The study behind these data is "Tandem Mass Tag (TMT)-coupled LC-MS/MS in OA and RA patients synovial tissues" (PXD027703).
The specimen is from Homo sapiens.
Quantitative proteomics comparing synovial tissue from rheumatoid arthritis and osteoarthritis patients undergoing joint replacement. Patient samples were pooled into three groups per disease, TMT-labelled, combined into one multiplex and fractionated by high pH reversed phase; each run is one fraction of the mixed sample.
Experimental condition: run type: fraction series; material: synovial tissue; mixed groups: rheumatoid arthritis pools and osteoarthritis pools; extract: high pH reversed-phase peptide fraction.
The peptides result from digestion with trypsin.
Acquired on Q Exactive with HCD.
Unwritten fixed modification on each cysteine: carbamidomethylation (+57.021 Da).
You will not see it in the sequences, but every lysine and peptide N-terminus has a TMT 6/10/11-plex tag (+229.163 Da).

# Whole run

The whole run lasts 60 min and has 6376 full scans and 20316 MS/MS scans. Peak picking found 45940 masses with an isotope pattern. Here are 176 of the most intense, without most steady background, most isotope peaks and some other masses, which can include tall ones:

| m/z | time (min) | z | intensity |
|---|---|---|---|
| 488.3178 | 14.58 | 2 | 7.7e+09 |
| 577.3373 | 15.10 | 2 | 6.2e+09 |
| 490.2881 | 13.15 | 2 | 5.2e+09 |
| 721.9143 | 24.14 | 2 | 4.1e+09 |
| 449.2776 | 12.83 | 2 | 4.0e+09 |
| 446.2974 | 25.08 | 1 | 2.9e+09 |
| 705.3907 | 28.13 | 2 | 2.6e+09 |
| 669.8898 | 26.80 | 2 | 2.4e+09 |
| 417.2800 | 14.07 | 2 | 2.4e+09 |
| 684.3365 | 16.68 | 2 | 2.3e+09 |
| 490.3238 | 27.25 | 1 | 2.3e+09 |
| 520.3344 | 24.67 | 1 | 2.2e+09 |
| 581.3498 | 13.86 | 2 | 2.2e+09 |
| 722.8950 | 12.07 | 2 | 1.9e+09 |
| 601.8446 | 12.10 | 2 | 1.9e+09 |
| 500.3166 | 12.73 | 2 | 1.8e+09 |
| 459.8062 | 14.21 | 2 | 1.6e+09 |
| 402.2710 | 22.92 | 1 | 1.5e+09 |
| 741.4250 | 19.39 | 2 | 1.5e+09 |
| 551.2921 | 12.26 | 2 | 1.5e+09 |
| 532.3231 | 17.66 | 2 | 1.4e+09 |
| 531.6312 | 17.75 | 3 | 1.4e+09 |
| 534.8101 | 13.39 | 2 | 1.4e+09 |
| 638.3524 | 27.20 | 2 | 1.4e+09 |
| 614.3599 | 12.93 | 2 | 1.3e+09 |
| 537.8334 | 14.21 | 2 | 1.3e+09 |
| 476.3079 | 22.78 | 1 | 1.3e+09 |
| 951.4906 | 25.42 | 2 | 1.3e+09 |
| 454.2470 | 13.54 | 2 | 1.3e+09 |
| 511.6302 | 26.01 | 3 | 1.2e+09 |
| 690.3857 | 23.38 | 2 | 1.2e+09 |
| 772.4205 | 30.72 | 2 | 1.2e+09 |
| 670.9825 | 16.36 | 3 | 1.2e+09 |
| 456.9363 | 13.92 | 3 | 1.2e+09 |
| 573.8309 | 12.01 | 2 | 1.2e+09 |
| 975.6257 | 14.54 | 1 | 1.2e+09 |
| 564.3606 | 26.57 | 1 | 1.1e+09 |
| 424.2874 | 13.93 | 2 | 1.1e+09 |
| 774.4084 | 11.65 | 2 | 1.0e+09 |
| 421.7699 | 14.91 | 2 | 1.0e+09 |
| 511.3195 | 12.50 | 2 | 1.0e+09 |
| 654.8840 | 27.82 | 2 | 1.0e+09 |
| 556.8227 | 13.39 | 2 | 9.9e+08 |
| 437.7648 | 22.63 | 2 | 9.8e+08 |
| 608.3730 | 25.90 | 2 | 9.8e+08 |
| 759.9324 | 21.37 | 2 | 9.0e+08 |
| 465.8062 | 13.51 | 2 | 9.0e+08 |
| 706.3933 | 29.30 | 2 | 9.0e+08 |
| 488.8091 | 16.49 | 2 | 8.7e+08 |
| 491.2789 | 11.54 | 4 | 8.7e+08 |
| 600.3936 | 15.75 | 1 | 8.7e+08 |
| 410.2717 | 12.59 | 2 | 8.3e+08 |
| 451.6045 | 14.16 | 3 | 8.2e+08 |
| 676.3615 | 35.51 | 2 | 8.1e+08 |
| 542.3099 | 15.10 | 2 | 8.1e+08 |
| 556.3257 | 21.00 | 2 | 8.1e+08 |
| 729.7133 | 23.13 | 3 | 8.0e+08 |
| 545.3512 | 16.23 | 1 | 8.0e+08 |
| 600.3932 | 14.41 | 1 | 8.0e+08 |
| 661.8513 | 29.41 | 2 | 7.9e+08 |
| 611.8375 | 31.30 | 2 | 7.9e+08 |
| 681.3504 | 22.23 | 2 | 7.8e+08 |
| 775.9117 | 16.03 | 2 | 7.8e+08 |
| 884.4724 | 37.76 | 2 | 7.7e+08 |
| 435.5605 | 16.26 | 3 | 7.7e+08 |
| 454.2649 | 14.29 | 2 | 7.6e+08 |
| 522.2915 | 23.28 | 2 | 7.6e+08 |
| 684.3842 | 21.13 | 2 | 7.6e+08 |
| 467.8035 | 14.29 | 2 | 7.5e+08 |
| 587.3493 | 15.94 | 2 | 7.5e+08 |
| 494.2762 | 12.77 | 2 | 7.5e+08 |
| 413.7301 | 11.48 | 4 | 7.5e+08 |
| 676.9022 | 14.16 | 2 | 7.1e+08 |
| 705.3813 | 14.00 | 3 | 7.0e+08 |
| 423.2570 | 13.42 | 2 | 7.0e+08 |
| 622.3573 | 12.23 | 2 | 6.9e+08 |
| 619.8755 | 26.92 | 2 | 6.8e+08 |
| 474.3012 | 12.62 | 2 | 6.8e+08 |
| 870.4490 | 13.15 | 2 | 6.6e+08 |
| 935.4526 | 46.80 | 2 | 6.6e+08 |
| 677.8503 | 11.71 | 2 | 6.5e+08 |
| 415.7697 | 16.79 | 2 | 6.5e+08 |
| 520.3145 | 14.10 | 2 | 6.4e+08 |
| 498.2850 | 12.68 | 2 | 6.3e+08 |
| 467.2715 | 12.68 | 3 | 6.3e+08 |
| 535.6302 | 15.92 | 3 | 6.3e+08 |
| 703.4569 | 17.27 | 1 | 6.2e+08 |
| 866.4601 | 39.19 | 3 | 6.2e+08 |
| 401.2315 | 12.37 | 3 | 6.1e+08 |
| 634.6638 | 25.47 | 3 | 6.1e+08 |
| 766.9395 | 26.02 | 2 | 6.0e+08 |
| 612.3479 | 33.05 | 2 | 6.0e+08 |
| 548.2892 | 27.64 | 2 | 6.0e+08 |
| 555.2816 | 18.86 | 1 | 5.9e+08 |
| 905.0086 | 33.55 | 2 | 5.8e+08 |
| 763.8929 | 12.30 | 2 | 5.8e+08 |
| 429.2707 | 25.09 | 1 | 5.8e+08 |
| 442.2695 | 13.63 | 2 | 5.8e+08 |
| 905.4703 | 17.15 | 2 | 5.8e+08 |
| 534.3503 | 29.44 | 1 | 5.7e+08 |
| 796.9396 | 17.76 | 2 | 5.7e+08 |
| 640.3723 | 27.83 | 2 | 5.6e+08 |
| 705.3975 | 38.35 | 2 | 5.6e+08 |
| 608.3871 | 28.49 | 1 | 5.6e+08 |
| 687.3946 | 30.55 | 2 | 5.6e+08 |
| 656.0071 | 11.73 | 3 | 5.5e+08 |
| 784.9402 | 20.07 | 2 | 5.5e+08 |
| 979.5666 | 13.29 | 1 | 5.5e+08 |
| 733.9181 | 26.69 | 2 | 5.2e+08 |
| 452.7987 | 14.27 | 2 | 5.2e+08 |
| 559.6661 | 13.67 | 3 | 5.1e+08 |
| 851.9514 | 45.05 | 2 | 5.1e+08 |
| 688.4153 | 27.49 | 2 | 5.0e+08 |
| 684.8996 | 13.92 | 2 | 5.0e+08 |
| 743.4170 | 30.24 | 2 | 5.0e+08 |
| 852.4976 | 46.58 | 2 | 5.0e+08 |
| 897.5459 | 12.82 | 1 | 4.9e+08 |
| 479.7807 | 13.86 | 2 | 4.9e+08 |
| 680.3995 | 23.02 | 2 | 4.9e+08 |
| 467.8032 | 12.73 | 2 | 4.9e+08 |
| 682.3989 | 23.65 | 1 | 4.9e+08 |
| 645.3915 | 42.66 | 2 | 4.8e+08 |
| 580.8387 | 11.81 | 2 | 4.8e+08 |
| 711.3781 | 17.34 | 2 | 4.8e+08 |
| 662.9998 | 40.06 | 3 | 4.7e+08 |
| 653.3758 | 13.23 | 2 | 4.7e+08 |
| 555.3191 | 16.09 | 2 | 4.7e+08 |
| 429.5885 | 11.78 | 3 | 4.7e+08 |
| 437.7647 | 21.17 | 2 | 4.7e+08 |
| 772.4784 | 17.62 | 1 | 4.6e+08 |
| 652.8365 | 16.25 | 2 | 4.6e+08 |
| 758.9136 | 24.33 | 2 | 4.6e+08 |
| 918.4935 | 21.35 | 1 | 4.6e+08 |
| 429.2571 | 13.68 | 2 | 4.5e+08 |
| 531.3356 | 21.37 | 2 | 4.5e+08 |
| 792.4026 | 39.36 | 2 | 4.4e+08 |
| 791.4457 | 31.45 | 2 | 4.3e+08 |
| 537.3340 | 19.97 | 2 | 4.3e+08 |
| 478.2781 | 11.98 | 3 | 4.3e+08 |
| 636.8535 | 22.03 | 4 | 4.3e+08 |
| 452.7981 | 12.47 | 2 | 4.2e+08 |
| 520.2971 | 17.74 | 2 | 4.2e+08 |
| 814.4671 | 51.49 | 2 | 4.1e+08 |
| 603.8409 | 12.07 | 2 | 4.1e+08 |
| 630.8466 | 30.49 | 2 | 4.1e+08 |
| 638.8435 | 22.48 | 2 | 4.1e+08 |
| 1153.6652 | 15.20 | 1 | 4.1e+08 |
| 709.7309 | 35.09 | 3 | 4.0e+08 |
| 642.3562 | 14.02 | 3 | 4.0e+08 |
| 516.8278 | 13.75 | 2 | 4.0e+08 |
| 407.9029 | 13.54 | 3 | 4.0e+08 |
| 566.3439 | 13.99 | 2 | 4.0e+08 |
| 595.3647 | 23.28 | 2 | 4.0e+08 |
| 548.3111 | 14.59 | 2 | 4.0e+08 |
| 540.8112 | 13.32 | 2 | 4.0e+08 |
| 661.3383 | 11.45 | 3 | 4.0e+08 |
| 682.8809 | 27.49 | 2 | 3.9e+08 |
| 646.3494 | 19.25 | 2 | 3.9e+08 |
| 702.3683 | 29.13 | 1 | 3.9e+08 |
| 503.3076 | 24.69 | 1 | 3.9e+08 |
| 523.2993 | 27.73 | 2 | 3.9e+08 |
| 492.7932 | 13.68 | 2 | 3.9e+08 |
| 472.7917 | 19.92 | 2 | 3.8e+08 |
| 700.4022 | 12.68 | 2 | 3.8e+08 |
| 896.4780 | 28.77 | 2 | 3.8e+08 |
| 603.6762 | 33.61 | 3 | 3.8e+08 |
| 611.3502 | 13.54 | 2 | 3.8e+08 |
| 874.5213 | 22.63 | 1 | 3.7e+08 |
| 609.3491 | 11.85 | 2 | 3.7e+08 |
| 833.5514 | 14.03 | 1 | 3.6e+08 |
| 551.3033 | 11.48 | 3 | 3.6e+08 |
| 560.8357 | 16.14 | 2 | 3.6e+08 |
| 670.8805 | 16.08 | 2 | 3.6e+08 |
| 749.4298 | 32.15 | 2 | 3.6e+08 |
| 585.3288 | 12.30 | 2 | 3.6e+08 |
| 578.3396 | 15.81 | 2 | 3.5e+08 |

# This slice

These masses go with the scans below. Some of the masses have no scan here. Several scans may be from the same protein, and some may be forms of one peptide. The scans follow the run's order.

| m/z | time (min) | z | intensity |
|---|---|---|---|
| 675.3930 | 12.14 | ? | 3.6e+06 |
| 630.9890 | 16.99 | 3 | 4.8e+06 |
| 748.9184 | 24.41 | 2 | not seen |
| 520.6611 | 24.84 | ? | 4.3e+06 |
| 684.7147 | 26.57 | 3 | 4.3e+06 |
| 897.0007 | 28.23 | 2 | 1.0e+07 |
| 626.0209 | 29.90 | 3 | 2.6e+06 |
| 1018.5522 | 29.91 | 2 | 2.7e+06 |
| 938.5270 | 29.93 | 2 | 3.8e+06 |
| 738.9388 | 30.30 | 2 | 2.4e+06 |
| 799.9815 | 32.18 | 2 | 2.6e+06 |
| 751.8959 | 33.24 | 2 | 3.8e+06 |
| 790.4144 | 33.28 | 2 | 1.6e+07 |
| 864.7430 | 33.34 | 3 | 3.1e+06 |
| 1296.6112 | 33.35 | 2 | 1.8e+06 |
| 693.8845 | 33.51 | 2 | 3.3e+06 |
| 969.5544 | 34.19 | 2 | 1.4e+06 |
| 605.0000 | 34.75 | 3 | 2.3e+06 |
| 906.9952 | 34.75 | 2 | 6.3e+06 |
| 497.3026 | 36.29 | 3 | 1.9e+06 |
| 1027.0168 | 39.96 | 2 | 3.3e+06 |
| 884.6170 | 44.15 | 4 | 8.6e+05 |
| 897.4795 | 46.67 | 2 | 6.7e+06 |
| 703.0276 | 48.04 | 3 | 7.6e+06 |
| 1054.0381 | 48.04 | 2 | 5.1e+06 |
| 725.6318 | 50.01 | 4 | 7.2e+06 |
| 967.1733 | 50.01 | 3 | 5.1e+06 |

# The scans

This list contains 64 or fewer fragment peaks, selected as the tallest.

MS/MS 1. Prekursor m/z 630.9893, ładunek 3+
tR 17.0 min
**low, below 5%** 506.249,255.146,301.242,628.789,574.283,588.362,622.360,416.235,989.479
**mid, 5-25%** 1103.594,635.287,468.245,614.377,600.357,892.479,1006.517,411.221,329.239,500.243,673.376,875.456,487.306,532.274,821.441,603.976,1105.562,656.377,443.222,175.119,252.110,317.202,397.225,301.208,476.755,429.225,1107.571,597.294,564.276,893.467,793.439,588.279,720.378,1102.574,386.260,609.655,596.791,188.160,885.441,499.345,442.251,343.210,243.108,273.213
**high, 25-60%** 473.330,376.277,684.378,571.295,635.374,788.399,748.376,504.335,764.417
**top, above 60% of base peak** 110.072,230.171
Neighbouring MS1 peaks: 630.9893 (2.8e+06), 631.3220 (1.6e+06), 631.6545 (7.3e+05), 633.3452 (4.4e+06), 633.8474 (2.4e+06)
Peptide: M[Oxidation]EELHNQEMQK [confident]
Peak identities:
376.277 → y1 +K
504.335 → y2 +Q
635.374 → y3 +M
764.417 → y4 +E
892.479 → y5 +Q
1006.517 → y6 +N
506.249 → b2 +M[Oxidation]E
635.287 → b3 +E
748.376 → b4 +L
885.441 → b5 +H
443.222 → b5^2
500.243 → b6^2 +N
564.276 → b7^2 +Q
628.789 → b8^2 +E
487.306 → y2-17
875.456 → y5-17
442.251 → b2-64
571.295 → b3-64
684.378 → b4-64
821.441 → b5-64
720.378 → a4
609.655 → precursor-64^3
243.108 → internal-NQ
252.110 → internal-HN
110.072 → imm(H)
230.171 → intact tag

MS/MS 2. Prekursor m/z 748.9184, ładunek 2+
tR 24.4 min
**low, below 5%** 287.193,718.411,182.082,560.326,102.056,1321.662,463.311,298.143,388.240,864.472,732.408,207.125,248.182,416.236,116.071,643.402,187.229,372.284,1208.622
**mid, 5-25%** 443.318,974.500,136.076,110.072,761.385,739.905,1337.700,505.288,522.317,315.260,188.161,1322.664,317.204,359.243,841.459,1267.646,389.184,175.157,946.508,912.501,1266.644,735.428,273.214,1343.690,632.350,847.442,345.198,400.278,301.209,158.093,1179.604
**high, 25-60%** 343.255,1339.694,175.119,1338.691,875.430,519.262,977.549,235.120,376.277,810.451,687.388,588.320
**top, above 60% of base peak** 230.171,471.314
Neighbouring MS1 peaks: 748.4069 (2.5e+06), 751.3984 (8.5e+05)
Peptide: GETAVPGAPEALR [confident]
Peak identities:
175.119 → y1 +R
359.243 → y3 +AL
810.451 → y8
287.193 → b1 +G
416.236 → b2 +E
588.320 → b4 +TA
687.388 → b5 +V
841.459 → b7 +PG
912.501 → b8 +A
158.093 → y1-17
388.240 → a2
560.326 → a4
739.905 → precursor-18^2
102.056 → imm(E)
230.171 → intact tag

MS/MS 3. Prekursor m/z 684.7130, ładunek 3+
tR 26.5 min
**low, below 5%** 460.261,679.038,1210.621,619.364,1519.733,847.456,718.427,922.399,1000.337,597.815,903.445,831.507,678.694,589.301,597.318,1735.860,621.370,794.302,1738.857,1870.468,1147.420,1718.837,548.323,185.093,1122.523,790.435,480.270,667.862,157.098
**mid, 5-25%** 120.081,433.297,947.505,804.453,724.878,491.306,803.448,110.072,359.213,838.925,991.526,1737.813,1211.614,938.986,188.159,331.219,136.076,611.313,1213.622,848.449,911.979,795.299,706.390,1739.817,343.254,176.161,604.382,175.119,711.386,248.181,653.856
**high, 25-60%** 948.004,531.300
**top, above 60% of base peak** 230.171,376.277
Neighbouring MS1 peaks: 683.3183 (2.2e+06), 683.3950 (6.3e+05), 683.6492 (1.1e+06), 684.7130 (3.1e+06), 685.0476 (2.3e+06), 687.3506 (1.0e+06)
Peptide: ETEKDCLNLDK [confident]
Peak identities:
376.277 → y1 +K
491.306 → y2 +D
604.382 → y3 +L
718.427 → y4 +N
831.507 → y5 +L
991.526 → y6 +C
847.456 → y10^2
359.213 → b1 +E
460.261 → b2 +T
589.301 → b3 +E
531.300 → b5^2 +KD
611.313 → b6^2 +C
667.862 → b7^2 +L
724.878 → b8^2 +N
838.925 → b10^2 +LD
331.219 → a1
679.038 → precursor-17^3
230.171 → intact tag

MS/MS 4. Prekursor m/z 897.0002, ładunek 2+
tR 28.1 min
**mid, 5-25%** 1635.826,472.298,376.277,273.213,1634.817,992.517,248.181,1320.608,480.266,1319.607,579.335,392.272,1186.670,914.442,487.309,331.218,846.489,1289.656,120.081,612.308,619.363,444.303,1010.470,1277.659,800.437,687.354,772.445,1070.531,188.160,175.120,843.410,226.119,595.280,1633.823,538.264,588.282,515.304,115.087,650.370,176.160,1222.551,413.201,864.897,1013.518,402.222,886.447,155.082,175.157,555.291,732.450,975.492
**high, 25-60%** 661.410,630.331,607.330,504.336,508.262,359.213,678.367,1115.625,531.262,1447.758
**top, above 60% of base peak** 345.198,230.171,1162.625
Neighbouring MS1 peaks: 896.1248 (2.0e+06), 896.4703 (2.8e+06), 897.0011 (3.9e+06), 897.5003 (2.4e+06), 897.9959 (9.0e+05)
Peptide: DYVAPTANLDQK [confident]
Peak identities:
376.277 → y1 +K
504.336 → y2 +Q
619.363 → y3 +D
732.450 → y4 +L
846.489 → y5 +N
1115.625 → y8 +PTA
1186.670 → y9 +A
345.198 → b1 +D
508.262 → b2 +Y
607.330 → b3 +V
678.367 → b4 +A
1289.656 → b10
487.309 → y2-17
480.266 → a2
579.335 → a3
650.370 → a4
230.171 → intact tag

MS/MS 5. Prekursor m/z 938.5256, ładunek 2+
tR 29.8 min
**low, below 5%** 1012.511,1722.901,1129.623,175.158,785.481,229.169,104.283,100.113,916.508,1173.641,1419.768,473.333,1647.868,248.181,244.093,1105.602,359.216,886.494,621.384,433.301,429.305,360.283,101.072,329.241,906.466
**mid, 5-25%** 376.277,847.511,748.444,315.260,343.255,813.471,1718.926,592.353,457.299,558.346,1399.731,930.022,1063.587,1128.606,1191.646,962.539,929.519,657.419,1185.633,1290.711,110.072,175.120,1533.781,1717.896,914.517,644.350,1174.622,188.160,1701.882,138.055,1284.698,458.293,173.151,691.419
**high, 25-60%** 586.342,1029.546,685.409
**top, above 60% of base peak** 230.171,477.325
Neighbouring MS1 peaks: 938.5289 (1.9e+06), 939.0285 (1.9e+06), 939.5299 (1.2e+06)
Peptide: INEVQTDVGVDTK [confident]
Peak identities:
376.277 → y1 +K
477.325 → y2 +T
592.353 → y3 +D
691.419 → y4 +V
748.444 → y5 +G
847.511 → y6 +V
962.539 → y7 +D
1063.587 → y8 +T
1191.646 → y9 +Q
1290.711 → y10 +V
1419.768 → y11 +E
343.255 → b1 +I
457.299 → b2 +N
586.342 → b3 +E
685.409 → b4 +V
813.471 → b5 +Q
914.517 → b6 +T
1029.546 → b7 +D
1128.606 → b8 +V
1185.633 → b9 +G
1284.698 → b10 +V
1399.731 → b11 +D
1173.641 → y9-18
1174.622 → y9-17
1012.511 → b7-17
315.260 → a1
429.305 → a2
558.346 → a3
657.419 → a4
929.519 → precursor-18^2
930.022 → precursor-17^2
244.093 → internal-NE
101.072 → imm(Q)
230.171 → intact tag

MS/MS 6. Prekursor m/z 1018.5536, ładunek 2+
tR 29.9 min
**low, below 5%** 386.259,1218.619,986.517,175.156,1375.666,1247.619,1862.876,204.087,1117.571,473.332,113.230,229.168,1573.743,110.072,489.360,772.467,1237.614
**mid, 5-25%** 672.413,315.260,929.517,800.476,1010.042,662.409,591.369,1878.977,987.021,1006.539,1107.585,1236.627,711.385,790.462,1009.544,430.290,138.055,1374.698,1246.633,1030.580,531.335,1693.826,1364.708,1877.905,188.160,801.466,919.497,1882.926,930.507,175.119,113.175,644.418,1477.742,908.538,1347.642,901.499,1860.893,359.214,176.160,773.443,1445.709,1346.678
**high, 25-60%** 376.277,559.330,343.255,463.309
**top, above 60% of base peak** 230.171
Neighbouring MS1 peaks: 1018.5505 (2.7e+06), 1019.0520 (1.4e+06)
Peptide: LSELQETSEQAQSK [confident]
Peak identities:
376.277 → y1 +K
463.309 → y2 +S
591.369 → y3 +Q
662.409 → y4 +A
790.462 → y5 +Q
919.497 → y6 +E
1006.539 → y7 +S
1107.585 → y8 +T
1236.627 → y9 +E
1364.708 → y10 +Q
1693.826 → y13 +SEL
343.255 → b1 +L
430.290 → b2 +S
559.330 → b3 +E
672.413 → b4 +L
800.476 → b5 +Q
929.517 → b6 +E
1030.580 → b7 +T
1246.633 → b9 +SE
1374.698 → b10 +Q
772.467 → y5-18
773.443 → y5-17
901.499 → y6-18
1218.619 → y9-18
1346.678 → y10-18
1347.642 → y10-17
315.260 → a1
531.335 → a3
644.418 → a4
1009.544 → precursor-18^2
1010.042 → precursor-17^2
230.171 → intact tag

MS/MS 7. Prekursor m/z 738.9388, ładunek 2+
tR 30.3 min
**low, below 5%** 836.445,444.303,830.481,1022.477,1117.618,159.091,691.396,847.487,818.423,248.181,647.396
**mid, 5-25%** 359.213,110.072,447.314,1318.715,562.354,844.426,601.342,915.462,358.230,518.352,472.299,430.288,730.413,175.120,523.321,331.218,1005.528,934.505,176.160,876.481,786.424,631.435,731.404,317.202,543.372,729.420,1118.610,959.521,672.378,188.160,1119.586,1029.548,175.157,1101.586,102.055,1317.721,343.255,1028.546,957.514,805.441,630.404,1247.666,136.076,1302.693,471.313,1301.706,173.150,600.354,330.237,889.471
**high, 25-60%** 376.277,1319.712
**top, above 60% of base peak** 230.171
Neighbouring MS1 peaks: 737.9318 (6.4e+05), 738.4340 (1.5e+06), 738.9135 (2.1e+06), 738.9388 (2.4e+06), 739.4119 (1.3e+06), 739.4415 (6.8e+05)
Peptide: SLLSAEEAAK [confident]
Peak identities:
376.277 → y1 +K
447.314 → y2 +A
518.352 → y3 +A
647.396 → y4 +E
934.505 → y7 +SAE
317.202 → b1 +S
430.288 → b2 +L
543.372 → b3 +L
630.404 → b4 +S
830.481 → b6 +AE
959.521 → b7 +E
1101.586 → b9 +AA
102.055 → imm(E)
230.171 → intact tag

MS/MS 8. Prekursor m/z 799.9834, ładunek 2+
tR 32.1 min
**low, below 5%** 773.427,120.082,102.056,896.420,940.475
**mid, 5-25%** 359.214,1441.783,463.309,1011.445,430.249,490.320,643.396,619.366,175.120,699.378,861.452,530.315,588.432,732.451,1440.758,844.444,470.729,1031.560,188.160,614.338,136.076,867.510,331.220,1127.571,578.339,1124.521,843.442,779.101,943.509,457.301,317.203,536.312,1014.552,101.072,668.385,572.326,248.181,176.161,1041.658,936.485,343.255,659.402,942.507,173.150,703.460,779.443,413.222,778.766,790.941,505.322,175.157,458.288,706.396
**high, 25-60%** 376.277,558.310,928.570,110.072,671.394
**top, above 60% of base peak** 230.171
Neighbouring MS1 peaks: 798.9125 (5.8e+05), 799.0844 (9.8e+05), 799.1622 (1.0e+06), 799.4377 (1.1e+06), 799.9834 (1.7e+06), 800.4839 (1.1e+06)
Peptide: EAQLPVIENK [confident]
Peak identities:
376.277 → y1 +K
490.320 → y2 +N
619.366 → y3 +E
732.451 → y4 +I
928.570 → y6 +PV
1041.658 → y7 +L
359.214 → b1 +E
430.249 → b2 +A
558.310 → b3 +Q
671.394 → b4 +L
867.510 → b6 +PV
331.220 → a1
530.315 → a3
643.396 → a4
101.072 → imm(Q)
102.056 → imm(E)
230.171 → intact tag
Looks chimeric with: SFTSEDDLVK (2+, m/z 799.94): y3 588.432, y4 703.460, b6 896.420, b7 1011.445

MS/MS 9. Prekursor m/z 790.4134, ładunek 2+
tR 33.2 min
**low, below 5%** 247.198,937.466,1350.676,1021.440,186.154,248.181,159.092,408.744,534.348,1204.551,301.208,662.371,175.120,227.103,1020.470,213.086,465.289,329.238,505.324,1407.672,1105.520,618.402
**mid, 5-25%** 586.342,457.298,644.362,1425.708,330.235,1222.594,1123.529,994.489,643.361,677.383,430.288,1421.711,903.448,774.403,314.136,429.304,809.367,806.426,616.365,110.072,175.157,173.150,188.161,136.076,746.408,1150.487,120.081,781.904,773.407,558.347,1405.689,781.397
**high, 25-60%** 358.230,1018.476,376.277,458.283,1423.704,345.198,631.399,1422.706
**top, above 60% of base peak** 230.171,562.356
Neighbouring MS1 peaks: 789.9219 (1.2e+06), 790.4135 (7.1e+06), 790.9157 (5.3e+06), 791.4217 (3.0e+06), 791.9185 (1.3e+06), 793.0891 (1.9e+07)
Peptide: QVEGMEDWK [confident]
Peak identities:
376.277 → y1 +K
562.356 → y2 +W
677.383 → y3 +D
806.426 → y4 +E
937.466 → y5 +M
994.489 → y6 +G
1123.529 → y7 +E
1222.594 → y8 +V
358.230 → b1 +Q
457.298 → b2 +V
586.342 → b3 +E
643.361 → b4 +G
774.403 → b5 +M
903.448 → b6 +E
1018.476 → b7 +D
1204.551 → b8 +W
1105.520 → y7-18
330.235 → a1
429.304 → a2
558.347 → a3
746.408 → a5
781.904 → precursor-17^2
159.092 → imm(W)
230.171 → intact tag

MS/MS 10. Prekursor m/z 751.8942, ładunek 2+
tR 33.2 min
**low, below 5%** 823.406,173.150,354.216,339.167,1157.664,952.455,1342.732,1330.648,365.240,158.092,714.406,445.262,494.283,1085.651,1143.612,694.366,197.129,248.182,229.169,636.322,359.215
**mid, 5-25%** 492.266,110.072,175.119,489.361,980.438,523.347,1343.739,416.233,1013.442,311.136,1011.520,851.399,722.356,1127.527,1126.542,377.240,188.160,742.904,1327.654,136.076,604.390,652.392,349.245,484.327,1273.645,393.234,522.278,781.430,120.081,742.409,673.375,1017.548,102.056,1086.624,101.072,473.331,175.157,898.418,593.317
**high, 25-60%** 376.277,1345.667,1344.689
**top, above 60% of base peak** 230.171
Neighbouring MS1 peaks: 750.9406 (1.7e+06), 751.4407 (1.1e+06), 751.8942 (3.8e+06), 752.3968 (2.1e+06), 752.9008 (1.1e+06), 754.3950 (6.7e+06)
Peptide: FDTEEEFK [confident]
Peak identities:
376.277 → y1 +K
523.347 → y2 +F
652.392 → y3 +E
781.430 → y4 +E
1011.520 → y6 +TE
1126.542 → y7 +D
377.240 → b1 +F
492.266 → b2 +D
593.317 → b3 +T
722.356 → b4 +E
851.399 → b5 +E
980.438 → b6 +E
1127.527 → b7 +F
349.245 → a1
694.366 → a4
823.406 → a5
102.056 → imm(E)
120.081 → imm(F)
230.171 → intact tag
Looks chimeric with: YENFDDIK (2+, m/z 751.40): y2 489.361, b2 522.278, y3 604.390, b3 636.322, b5 898.418, b6 1013.442

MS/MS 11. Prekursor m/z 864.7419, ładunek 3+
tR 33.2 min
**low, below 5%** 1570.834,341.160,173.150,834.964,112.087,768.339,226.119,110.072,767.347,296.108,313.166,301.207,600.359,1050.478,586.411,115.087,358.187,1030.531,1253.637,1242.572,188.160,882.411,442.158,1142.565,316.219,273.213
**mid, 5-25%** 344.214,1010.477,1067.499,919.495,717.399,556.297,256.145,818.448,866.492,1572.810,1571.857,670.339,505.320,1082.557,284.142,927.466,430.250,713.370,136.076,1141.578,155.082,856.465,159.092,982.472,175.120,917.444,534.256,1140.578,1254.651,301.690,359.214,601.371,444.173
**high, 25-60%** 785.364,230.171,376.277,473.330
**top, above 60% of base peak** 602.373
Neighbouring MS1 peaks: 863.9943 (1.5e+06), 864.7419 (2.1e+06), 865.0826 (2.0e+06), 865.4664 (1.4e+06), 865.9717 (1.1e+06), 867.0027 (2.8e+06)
Peptide: NPDNDPQGPWCYTTDPEK [confident]
Peak identities:
376.277 → y1 +K
505.320 → y2 +E
602.373 → y3 +P
301.690 → y3^2
717.399 → y4 +D
818.448 → y5 +T
919.495 → y6 +T
1082.557 → y7 +Y
344.214 → b1 +N
556.297 → b3 +PD
670.339 → b4 +N
785.364 → b5 +D
882.411 → b6 +P
1010.477 → b7 +Q
1067.499 → b8 +G
767.347 → b5-18
768.339 → b5-17
1050.478 → b8-17
316.219 → a1
155.082 → internal-GP
226.119 → internal-PQ
256.145 → internal-PW-28
284.142 → internal-PW
341.160 → internal-GPW
442.158 → internal-PDND
444.173 → internal-PWC
136.076 → imm(Y)
159.092 → imm(W)
230.171 → intact tag

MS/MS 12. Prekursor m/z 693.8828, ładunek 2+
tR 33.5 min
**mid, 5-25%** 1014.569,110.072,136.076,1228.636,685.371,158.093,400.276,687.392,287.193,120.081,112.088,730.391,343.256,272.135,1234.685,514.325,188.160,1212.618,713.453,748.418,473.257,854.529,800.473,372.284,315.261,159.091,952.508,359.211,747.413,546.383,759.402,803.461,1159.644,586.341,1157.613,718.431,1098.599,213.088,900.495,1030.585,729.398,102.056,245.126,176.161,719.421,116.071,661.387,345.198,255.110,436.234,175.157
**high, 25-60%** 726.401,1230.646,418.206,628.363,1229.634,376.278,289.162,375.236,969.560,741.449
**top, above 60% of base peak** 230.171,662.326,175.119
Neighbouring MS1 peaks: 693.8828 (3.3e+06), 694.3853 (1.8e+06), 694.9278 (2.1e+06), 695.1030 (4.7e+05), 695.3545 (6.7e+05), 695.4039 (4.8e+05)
Peptide: GLNNLLDENR [confident]
Peak identities:
175.119 → y1 +R
289.162 → y2 +N
418.206 → y3 +E
759.402 → y6 +LLD
287.193 → b1 +G
400.276 → b2 +L
514.325 → b3 +N
628.363 → b4 +N
741.449 → b5 +L
854.529 → b6 +L
969.560 → b7 +D
1098.599 → b8 +E
158.093 → y1-17
272.135 → y2-17
372.284 → a2
713.453 → a5
685.371 → precursor-17^2
102.056 → imm(E)
112.088 → imm(R-17)
230.171 → intact tag

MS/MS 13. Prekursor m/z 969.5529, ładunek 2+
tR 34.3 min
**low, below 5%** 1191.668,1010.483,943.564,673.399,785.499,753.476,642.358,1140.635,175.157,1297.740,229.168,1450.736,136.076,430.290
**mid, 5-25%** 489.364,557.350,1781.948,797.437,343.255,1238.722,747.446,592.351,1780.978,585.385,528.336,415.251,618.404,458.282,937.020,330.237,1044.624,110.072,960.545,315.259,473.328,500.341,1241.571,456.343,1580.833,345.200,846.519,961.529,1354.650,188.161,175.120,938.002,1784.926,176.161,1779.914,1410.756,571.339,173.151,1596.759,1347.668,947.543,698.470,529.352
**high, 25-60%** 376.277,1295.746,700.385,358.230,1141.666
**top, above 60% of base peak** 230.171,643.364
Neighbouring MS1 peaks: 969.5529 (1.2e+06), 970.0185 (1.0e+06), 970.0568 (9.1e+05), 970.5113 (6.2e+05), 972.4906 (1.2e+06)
Peptide: QGLDGPPPTVEELK [confident]
Peak identities:
376.277 → y1 +K
489.364 → y2 +L
618.404 → y3 +E
747.446 → y4 +E
846.519 → y5 +V
1044.624 → y7 +PT
1141.666 → y8 +P
571.339 → y8^2
1238.722 → y9 +P
1295.746 → y10 +G
358.230 → b1 +Q
415.251 → b2 +G
528.336 → b3 +L
643.364 → b4 +D
700.385 → b5 +G
797.437 → b6 +P
1191.668 → b10
330.237 → a1
500.341 → a3
960.545 → precursor-18^2
230.171 → intact tag
Looks chimeric with: ILELSGSSSEDSEK (2+, m/z 970.02): b2 456.343, b3 585.385, y3 592.351, b4 698.470, b5 785.499, y7 1010.483, y10 1241.571, y11 1354.650

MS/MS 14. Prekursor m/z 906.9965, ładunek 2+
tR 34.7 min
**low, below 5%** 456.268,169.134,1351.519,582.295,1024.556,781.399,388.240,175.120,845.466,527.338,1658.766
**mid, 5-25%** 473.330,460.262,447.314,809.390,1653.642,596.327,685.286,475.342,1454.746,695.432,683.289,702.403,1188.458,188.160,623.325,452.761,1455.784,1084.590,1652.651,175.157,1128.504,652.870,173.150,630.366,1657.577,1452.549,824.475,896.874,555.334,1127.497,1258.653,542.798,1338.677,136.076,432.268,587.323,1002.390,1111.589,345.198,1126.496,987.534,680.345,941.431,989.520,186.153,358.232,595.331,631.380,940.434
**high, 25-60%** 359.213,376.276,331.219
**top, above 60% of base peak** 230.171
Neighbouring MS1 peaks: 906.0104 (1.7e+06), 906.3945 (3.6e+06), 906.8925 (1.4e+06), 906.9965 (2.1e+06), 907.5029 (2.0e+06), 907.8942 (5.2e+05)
Peptide: EPVFSAEEGYVK [confident]
Peak identities:
376.276 → y1 +K
475.342 → y2 +V
695.432 → y4 +GY
824.475 → y5 +E
1024.556 → y7 +AE
1111.589 → y8 +S
1258.653 → y9 +F
359.213 → b1 +E
456.268 → b2 +P
555.334 → b3 +V
702.403 → b4 +F
989.520 → b7 +SAE
331.219 → a1
527.338 → a3
136.076 → imm(Y)
230.171 → intact tag

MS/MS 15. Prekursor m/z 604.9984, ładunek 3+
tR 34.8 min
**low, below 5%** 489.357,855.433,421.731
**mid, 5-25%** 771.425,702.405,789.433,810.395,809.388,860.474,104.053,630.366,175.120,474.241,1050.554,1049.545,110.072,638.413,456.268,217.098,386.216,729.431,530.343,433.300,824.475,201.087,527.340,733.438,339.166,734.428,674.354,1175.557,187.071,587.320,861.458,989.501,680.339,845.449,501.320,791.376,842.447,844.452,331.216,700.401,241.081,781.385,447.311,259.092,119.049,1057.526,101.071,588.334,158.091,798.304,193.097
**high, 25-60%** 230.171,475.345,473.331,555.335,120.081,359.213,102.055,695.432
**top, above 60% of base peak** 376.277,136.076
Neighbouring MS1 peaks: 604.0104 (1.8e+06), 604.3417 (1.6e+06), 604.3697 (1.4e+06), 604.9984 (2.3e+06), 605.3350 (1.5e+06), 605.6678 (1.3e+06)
Same neutral mass as scan 14, at another charge and at about the same time. The peaks in common include that scan's b1, b2, b3, b4, y1, y2, y4 and y5.
Peptide: EPVFSAEEGYVK [confident]
Peak identities:
376.277 → y1 +K
475.345 → y2 +V
638.413 → y3 +Y
695.432 → y4 +G
824.475 → y5 +E
359.213 → b1 +E
456.268 → b2 +P
555.335 → b3 +V
702.405 → b4 +F
789.433 → b5 +S
860.474 → b6 +A
771.425 → b5-18
331.216 → a1
527.340 → a3
187.071 → internal-EG
201.087 → internal-AE
241.081 → internal-EE-18
259.092 → internal-EE
102.055 → imm(E)
120.081 → imm(F)
136.076 → imm(Y)
230.171 → intact tag

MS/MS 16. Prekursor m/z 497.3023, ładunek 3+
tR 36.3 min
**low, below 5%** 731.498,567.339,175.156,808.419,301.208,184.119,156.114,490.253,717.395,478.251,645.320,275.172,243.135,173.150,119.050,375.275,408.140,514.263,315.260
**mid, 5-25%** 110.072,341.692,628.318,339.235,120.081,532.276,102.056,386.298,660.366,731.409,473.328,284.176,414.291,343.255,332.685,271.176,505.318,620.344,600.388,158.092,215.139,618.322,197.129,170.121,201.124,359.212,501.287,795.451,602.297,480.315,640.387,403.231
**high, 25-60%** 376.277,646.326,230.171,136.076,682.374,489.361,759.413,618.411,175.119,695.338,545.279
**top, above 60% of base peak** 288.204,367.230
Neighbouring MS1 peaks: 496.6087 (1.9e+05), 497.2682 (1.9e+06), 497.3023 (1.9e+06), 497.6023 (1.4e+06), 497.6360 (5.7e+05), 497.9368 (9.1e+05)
Peptide: EGETIIELK [confident]
Peak identities:
376.277 → y1 +K
489.361 → y2 +L
618.411 → y3 +E
359.212 → b1 +E
545.279 → b3 +GE
646.326 → b4 +T
759.413 → b5 +I
600.388 → y3-18
628.318 → b4-18
102.056 → imm(E)
230.171 → intact tag
Looks chimeric with: HISDLYEDLR (3+, m/z 497.27): y1 175.119, y2 288.204, y3 403.231, b2 480.315, y4 532.276, b4 682.374, y5 695.338, y6 808.419

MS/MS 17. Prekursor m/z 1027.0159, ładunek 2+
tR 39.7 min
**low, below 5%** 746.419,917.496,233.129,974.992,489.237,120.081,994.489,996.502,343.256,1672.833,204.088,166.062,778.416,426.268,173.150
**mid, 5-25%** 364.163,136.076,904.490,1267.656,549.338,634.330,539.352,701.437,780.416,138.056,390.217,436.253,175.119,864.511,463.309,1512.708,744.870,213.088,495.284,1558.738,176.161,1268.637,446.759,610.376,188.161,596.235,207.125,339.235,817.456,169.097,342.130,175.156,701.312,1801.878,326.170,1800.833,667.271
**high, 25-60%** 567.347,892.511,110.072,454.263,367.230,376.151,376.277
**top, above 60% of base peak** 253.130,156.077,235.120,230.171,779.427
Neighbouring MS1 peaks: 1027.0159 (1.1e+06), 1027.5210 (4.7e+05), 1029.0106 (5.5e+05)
Peptide: HSLPDLPYDYGALEPH [confident]
Peak identities:
156.077 → y1 +H
253.130 → y2 +P
367.230 → b1 +H
454.263 → b2 +S
567.347 → b3 +L
779.427 → b5 +PD
892.511 → b6 +L
1267.656 → b9 +PYD
634.330 → b9^2
235.120 → y2-18
364.163 → y3-18
436.253 → b2-18
549.338 → b3-18
339.235 → a1
426.268 → a2
539.352 → a3
864.511 → a6
213.088 → internal-PD
326.170 → internal-LPD
376.151 → internal-PYD
489.237 → internal-DLPY
596.235 → internal-PYDYG
667.271 → internal-PYDYGA
701.312 → internal-PDLPYD
110.072 → imm(H)
136.076 → imm(Y)
230.171 → intact tag

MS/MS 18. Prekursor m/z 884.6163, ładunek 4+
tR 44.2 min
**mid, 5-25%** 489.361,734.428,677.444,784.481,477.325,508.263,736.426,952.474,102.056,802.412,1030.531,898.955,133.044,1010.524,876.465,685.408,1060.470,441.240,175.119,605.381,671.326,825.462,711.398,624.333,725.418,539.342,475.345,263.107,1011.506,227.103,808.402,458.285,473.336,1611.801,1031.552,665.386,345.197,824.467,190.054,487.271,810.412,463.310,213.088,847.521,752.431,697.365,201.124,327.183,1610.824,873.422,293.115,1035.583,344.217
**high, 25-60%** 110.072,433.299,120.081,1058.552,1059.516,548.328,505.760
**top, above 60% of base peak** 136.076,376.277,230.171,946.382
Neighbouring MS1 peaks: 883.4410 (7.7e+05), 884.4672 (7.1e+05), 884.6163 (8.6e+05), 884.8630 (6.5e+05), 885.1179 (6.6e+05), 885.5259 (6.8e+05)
Peptide: YDYCDILECEEECMHCSGENYDGK with an M+1 precursor [fairly confident]
Peak identities:
376.277 → y1 +K
433.299 → y2 +G
548.328 → y3 +D
711.398 → y4 +Y
1011.506 → y7 +GEN
508.263 → b2 +YD
671.326 → b3 +Y
946.382 → b5 +CD
808.402 → y5-17
102.056 → imm(E)
110.072 → imm(H)
133.044 → imm(C(cam))
136.076 → imm(Y)
230.171 → intact tag

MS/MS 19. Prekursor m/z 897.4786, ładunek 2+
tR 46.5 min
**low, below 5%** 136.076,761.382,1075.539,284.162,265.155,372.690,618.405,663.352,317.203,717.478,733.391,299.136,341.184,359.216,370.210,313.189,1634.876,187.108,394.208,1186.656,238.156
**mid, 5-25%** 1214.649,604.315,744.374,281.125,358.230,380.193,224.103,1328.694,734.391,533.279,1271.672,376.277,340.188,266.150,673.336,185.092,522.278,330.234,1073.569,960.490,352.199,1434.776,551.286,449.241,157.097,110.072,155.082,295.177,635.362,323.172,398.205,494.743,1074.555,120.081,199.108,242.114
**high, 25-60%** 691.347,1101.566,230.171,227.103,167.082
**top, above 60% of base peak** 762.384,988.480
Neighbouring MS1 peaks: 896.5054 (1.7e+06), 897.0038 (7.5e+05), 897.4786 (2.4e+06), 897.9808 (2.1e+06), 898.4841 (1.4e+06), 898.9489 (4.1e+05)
Peptide: not identified

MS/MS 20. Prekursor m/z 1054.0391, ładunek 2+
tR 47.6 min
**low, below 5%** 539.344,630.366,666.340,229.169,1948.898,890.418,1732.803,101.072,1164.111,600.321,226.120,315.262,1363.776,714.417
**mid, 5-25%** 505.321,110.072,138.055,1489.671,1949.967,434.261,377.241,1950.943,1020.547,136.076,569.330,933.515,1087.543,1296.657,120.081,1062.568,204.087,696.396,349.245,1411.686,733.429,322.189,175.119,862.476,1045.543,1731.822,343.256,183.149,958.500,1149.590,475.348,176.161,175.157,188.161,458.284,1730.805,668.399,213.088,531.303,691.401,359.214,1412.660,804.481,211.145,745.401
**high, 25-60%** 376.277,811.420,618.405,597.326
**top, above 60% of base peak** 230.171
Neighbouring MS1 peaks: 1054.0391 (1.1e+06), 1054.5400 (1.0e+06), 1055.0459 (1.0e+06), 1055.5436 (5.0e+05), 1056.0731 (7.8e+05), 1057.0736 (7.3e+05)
Peptide: FGYVDFESAEDLEK [confident]
Peak identities:
376.277 → y1 +K
505.321 → y2 +E
618.405 → y3 +L
733.429 → y4 +D
862.476 → y5 +E
933.515 → y6 +A
1020.547 → y7 +S
1149.590 → y8 +E
1296.657 → y9 +F
1411.686 → y10 +D
377.241 → b1 +F
434.261 → b2 +G
597.326 → b3 +Y
696.396 → b4 +V
811.420 → b5 +D
958.500 → b6 +F
1087.543 → b7 +E
1489.671 → b11
349.245 → a1
569.330 → a3
668.399 → a4
120.081 → imm(F)
136.076 → imm(Y)
230.171 → intact tag

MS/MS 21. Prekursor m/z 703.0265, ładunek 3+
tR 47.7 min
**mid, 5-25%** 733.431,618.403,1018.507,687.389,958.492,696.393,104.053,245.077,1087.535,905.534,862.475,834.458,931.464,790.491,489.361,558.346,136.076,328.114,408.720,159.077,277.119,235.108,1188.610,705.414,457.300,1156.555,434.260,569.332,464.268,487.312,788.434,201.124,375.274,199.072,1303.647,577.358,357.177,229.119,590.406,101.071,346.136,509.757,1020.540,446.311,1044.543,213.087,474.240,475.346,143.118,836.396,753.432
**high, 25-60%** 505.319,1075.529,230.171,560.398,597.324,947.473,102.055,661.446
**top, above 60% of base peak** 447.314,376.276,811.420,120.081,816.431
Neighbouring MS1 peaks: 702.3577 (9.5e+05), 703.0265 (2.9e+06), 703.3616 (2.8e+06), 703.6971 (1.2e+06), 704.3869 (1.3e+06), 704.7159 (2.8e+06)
Same neutral mass as scan 20, at another charge and at about the same time. The peaks in common include scan 20's b6, b7, y1, y2, y3, y4, y5 and y7.
Peptide: FGYVDFESAEDLEK [confident]
Peak identities:
376.276 → y1 +K
505.319 → y2 +E
618.403 → y3 +L
733.431 → y4 +D
862.475 → y5 +E
1020.540 → y7 +SA
434.260 → b2 +FG
597.324 → b3 +Y
696.393 → b4 +V
811.420 → b5 +D
958.492 → b6 +F
1087.535 → b7 +E
487.312 → y2-18
1156.555 → b8-18
569.332 → a3
159.077 → internal-SA
201.124 → internal-DL-28
229.119 → internal-DL
245.077 → internal-ED
277.119 → internal-FE
102.055 → imm(E)
120.081 → imm(F)
136.076 → imm(Y)
230.171 → intact tag

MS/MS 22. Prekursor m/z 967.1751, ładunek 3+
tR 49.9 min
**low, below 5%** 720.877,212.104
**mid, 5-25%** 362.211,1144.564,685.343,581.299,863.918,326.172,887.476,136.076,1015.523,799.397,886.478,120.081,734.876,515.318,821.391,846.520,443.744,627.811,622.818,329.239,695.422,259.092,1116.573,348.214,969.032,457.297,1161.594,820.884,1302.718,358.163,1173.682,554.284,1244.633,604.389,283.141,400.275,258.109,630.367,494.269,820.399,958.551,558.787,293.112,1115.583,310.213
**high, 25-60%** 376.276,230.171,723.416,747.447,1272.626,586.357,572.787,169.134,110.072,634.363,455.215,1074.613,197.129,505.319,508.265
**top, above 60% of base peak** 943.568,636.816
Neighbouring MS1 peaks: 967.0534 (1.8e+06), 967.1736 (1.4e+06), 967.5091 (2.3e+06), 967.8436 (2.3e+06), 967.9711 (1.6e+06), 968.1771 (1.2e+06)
Peptide: VWAHYEEQPVEEVMPVLEEK [confident]
Peak identities:
376.276 → y1 +K
505.319 → y2 +E
634.363 → y3 +E
747.447 → y4 +L
846.520 → y5 +V
943.568 → y6 +P
1074.613 → y7 +M
1173.682 → y8 +V
1302.718 → y9 +E
329.239 → b1 +V
515.318 → b2 +W
586.357 → b3 +A
723.416 → b4 +H
362.211 → b4^2
886.478 → b5 +Y
443.744 → b5^2
1015.523 → b6 +E
508.265 → b6^2
1144.564 → b7 +E
572.787 → b7^2
1272.626 → b8 +Q
636.816 → b8^2
685.343 → b9^2 +P
734.876 → b10^2 +V
799.397 → b11^2 +E
863.918 → b12^2 +E
627.811 → b8-18^2
695.422 → a4
1116.573 → a7
1244.633 → a8
169.134 → internal-PV-28
197.129 → internal-PV
258.109 → internal-EQ
259.092 → internal-EE
293.112 → internal-YE
310.213 → internal-PVL
326.172 → internal-PVE
358.163 → internal-VEE
455.215 → internal-PVEE
554.284 → internal-PVEEV
110.072 → imm(H)
136.076 → imm(Y)
230.171 → intact tag
887.476 → b5 iso1

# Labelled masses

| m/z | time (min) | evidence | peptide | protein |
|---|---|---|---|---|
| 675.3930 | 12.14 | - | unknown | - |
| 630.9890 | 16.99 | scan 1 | M[Oxidation]EELHNQEMQK | SFPQ |
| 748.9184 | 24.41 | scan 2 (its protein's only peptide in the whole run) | GETAVPGAPEALR | PGP (rests on one peptide) |
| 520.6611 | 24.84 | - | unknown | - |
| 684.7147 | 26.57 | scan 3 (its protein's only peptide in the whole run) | ETEKDCLNLDK | PTPRC (rests on one peptide) |
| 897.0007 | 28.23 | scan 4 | DYVAPTANLDQK | SND1 |
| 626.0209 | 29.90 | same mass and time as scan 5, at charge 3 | INEVQTDVGVDTK | TWF1 |
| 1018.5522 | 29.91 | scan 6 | LSELQETSEQAQSK | FKBP15 |
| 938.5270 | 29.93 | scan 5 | INEVQTDVGVDTK | TWF1 |
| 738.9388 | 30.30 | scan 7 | SLLSAEEAAK | SND1 |
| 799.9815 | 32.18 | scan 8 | EAQLPVIENK | PLG |
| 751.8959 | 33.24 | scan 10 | FDTEEEFK | RARS1 |
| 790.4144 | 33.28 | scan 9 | QVEGMEDWK | AZGP1 |
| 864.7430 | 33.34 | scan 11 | NPDNDPQGPWCYTTDPEK | PLG |
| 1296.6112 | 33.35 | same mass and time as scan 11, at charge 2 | NPDNDPQGPWCYTTDPEK | PLG |
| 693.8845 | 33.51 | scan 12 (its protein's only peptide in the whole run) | GLNNLLDENR | CUL4B (rests on one peptide) |
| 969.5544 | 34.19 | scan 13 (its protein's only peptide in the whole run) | QGLDGPPPTVEELK | TNFAIP2 (rests on one peptide) |
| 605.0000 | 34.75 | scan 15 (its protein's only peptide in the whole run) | EPVFSAEEGYVK | EML1 (rests on one peptide) |
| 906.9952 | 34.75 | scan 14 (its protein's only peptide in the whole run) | EPVFSAEEGYVK | EML1 (rests on one peptide) |
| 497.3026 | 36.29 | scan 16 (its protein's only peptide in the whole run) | EGETIIELK | CD47 (rests on one peptide) |
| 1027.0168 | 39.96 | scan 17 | HSLPDLPYDYGALEPH | SOD2 |
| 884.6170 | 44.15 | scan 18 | YDYCDILECEEECMHCSGENYDGK with an M+1 precursor | PLG |
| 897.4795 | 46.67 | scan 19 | unknown | - |
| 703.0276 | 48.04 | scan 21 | FGYVDFESAEDLEK | NCL |
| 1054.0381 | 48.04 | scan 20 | FGYVDFESAEDLEK | NCL |
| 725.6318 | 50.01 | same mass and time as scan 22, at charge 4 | VWAHYEEQPVEEVMPVLEEK | SND1 |
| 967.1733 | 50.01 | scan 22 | VWAHYEEQPVEEVMPVLEEK | SND1 |

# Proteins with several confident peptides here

- Scans 4, 7 and 22: 3 peptides of Staphylococcal nuclease domain-containing protein 1 (SND1, Q7KZF4). These scans cover residues 328-339, 642-651 and 657-676 of its 910 residues.
- Scans 8, 11 and 18: 3 peptides of Plasminogen (PLG, P00747). These scans cover residues 154-171, 173-196 and 718-727 of its 810 residues.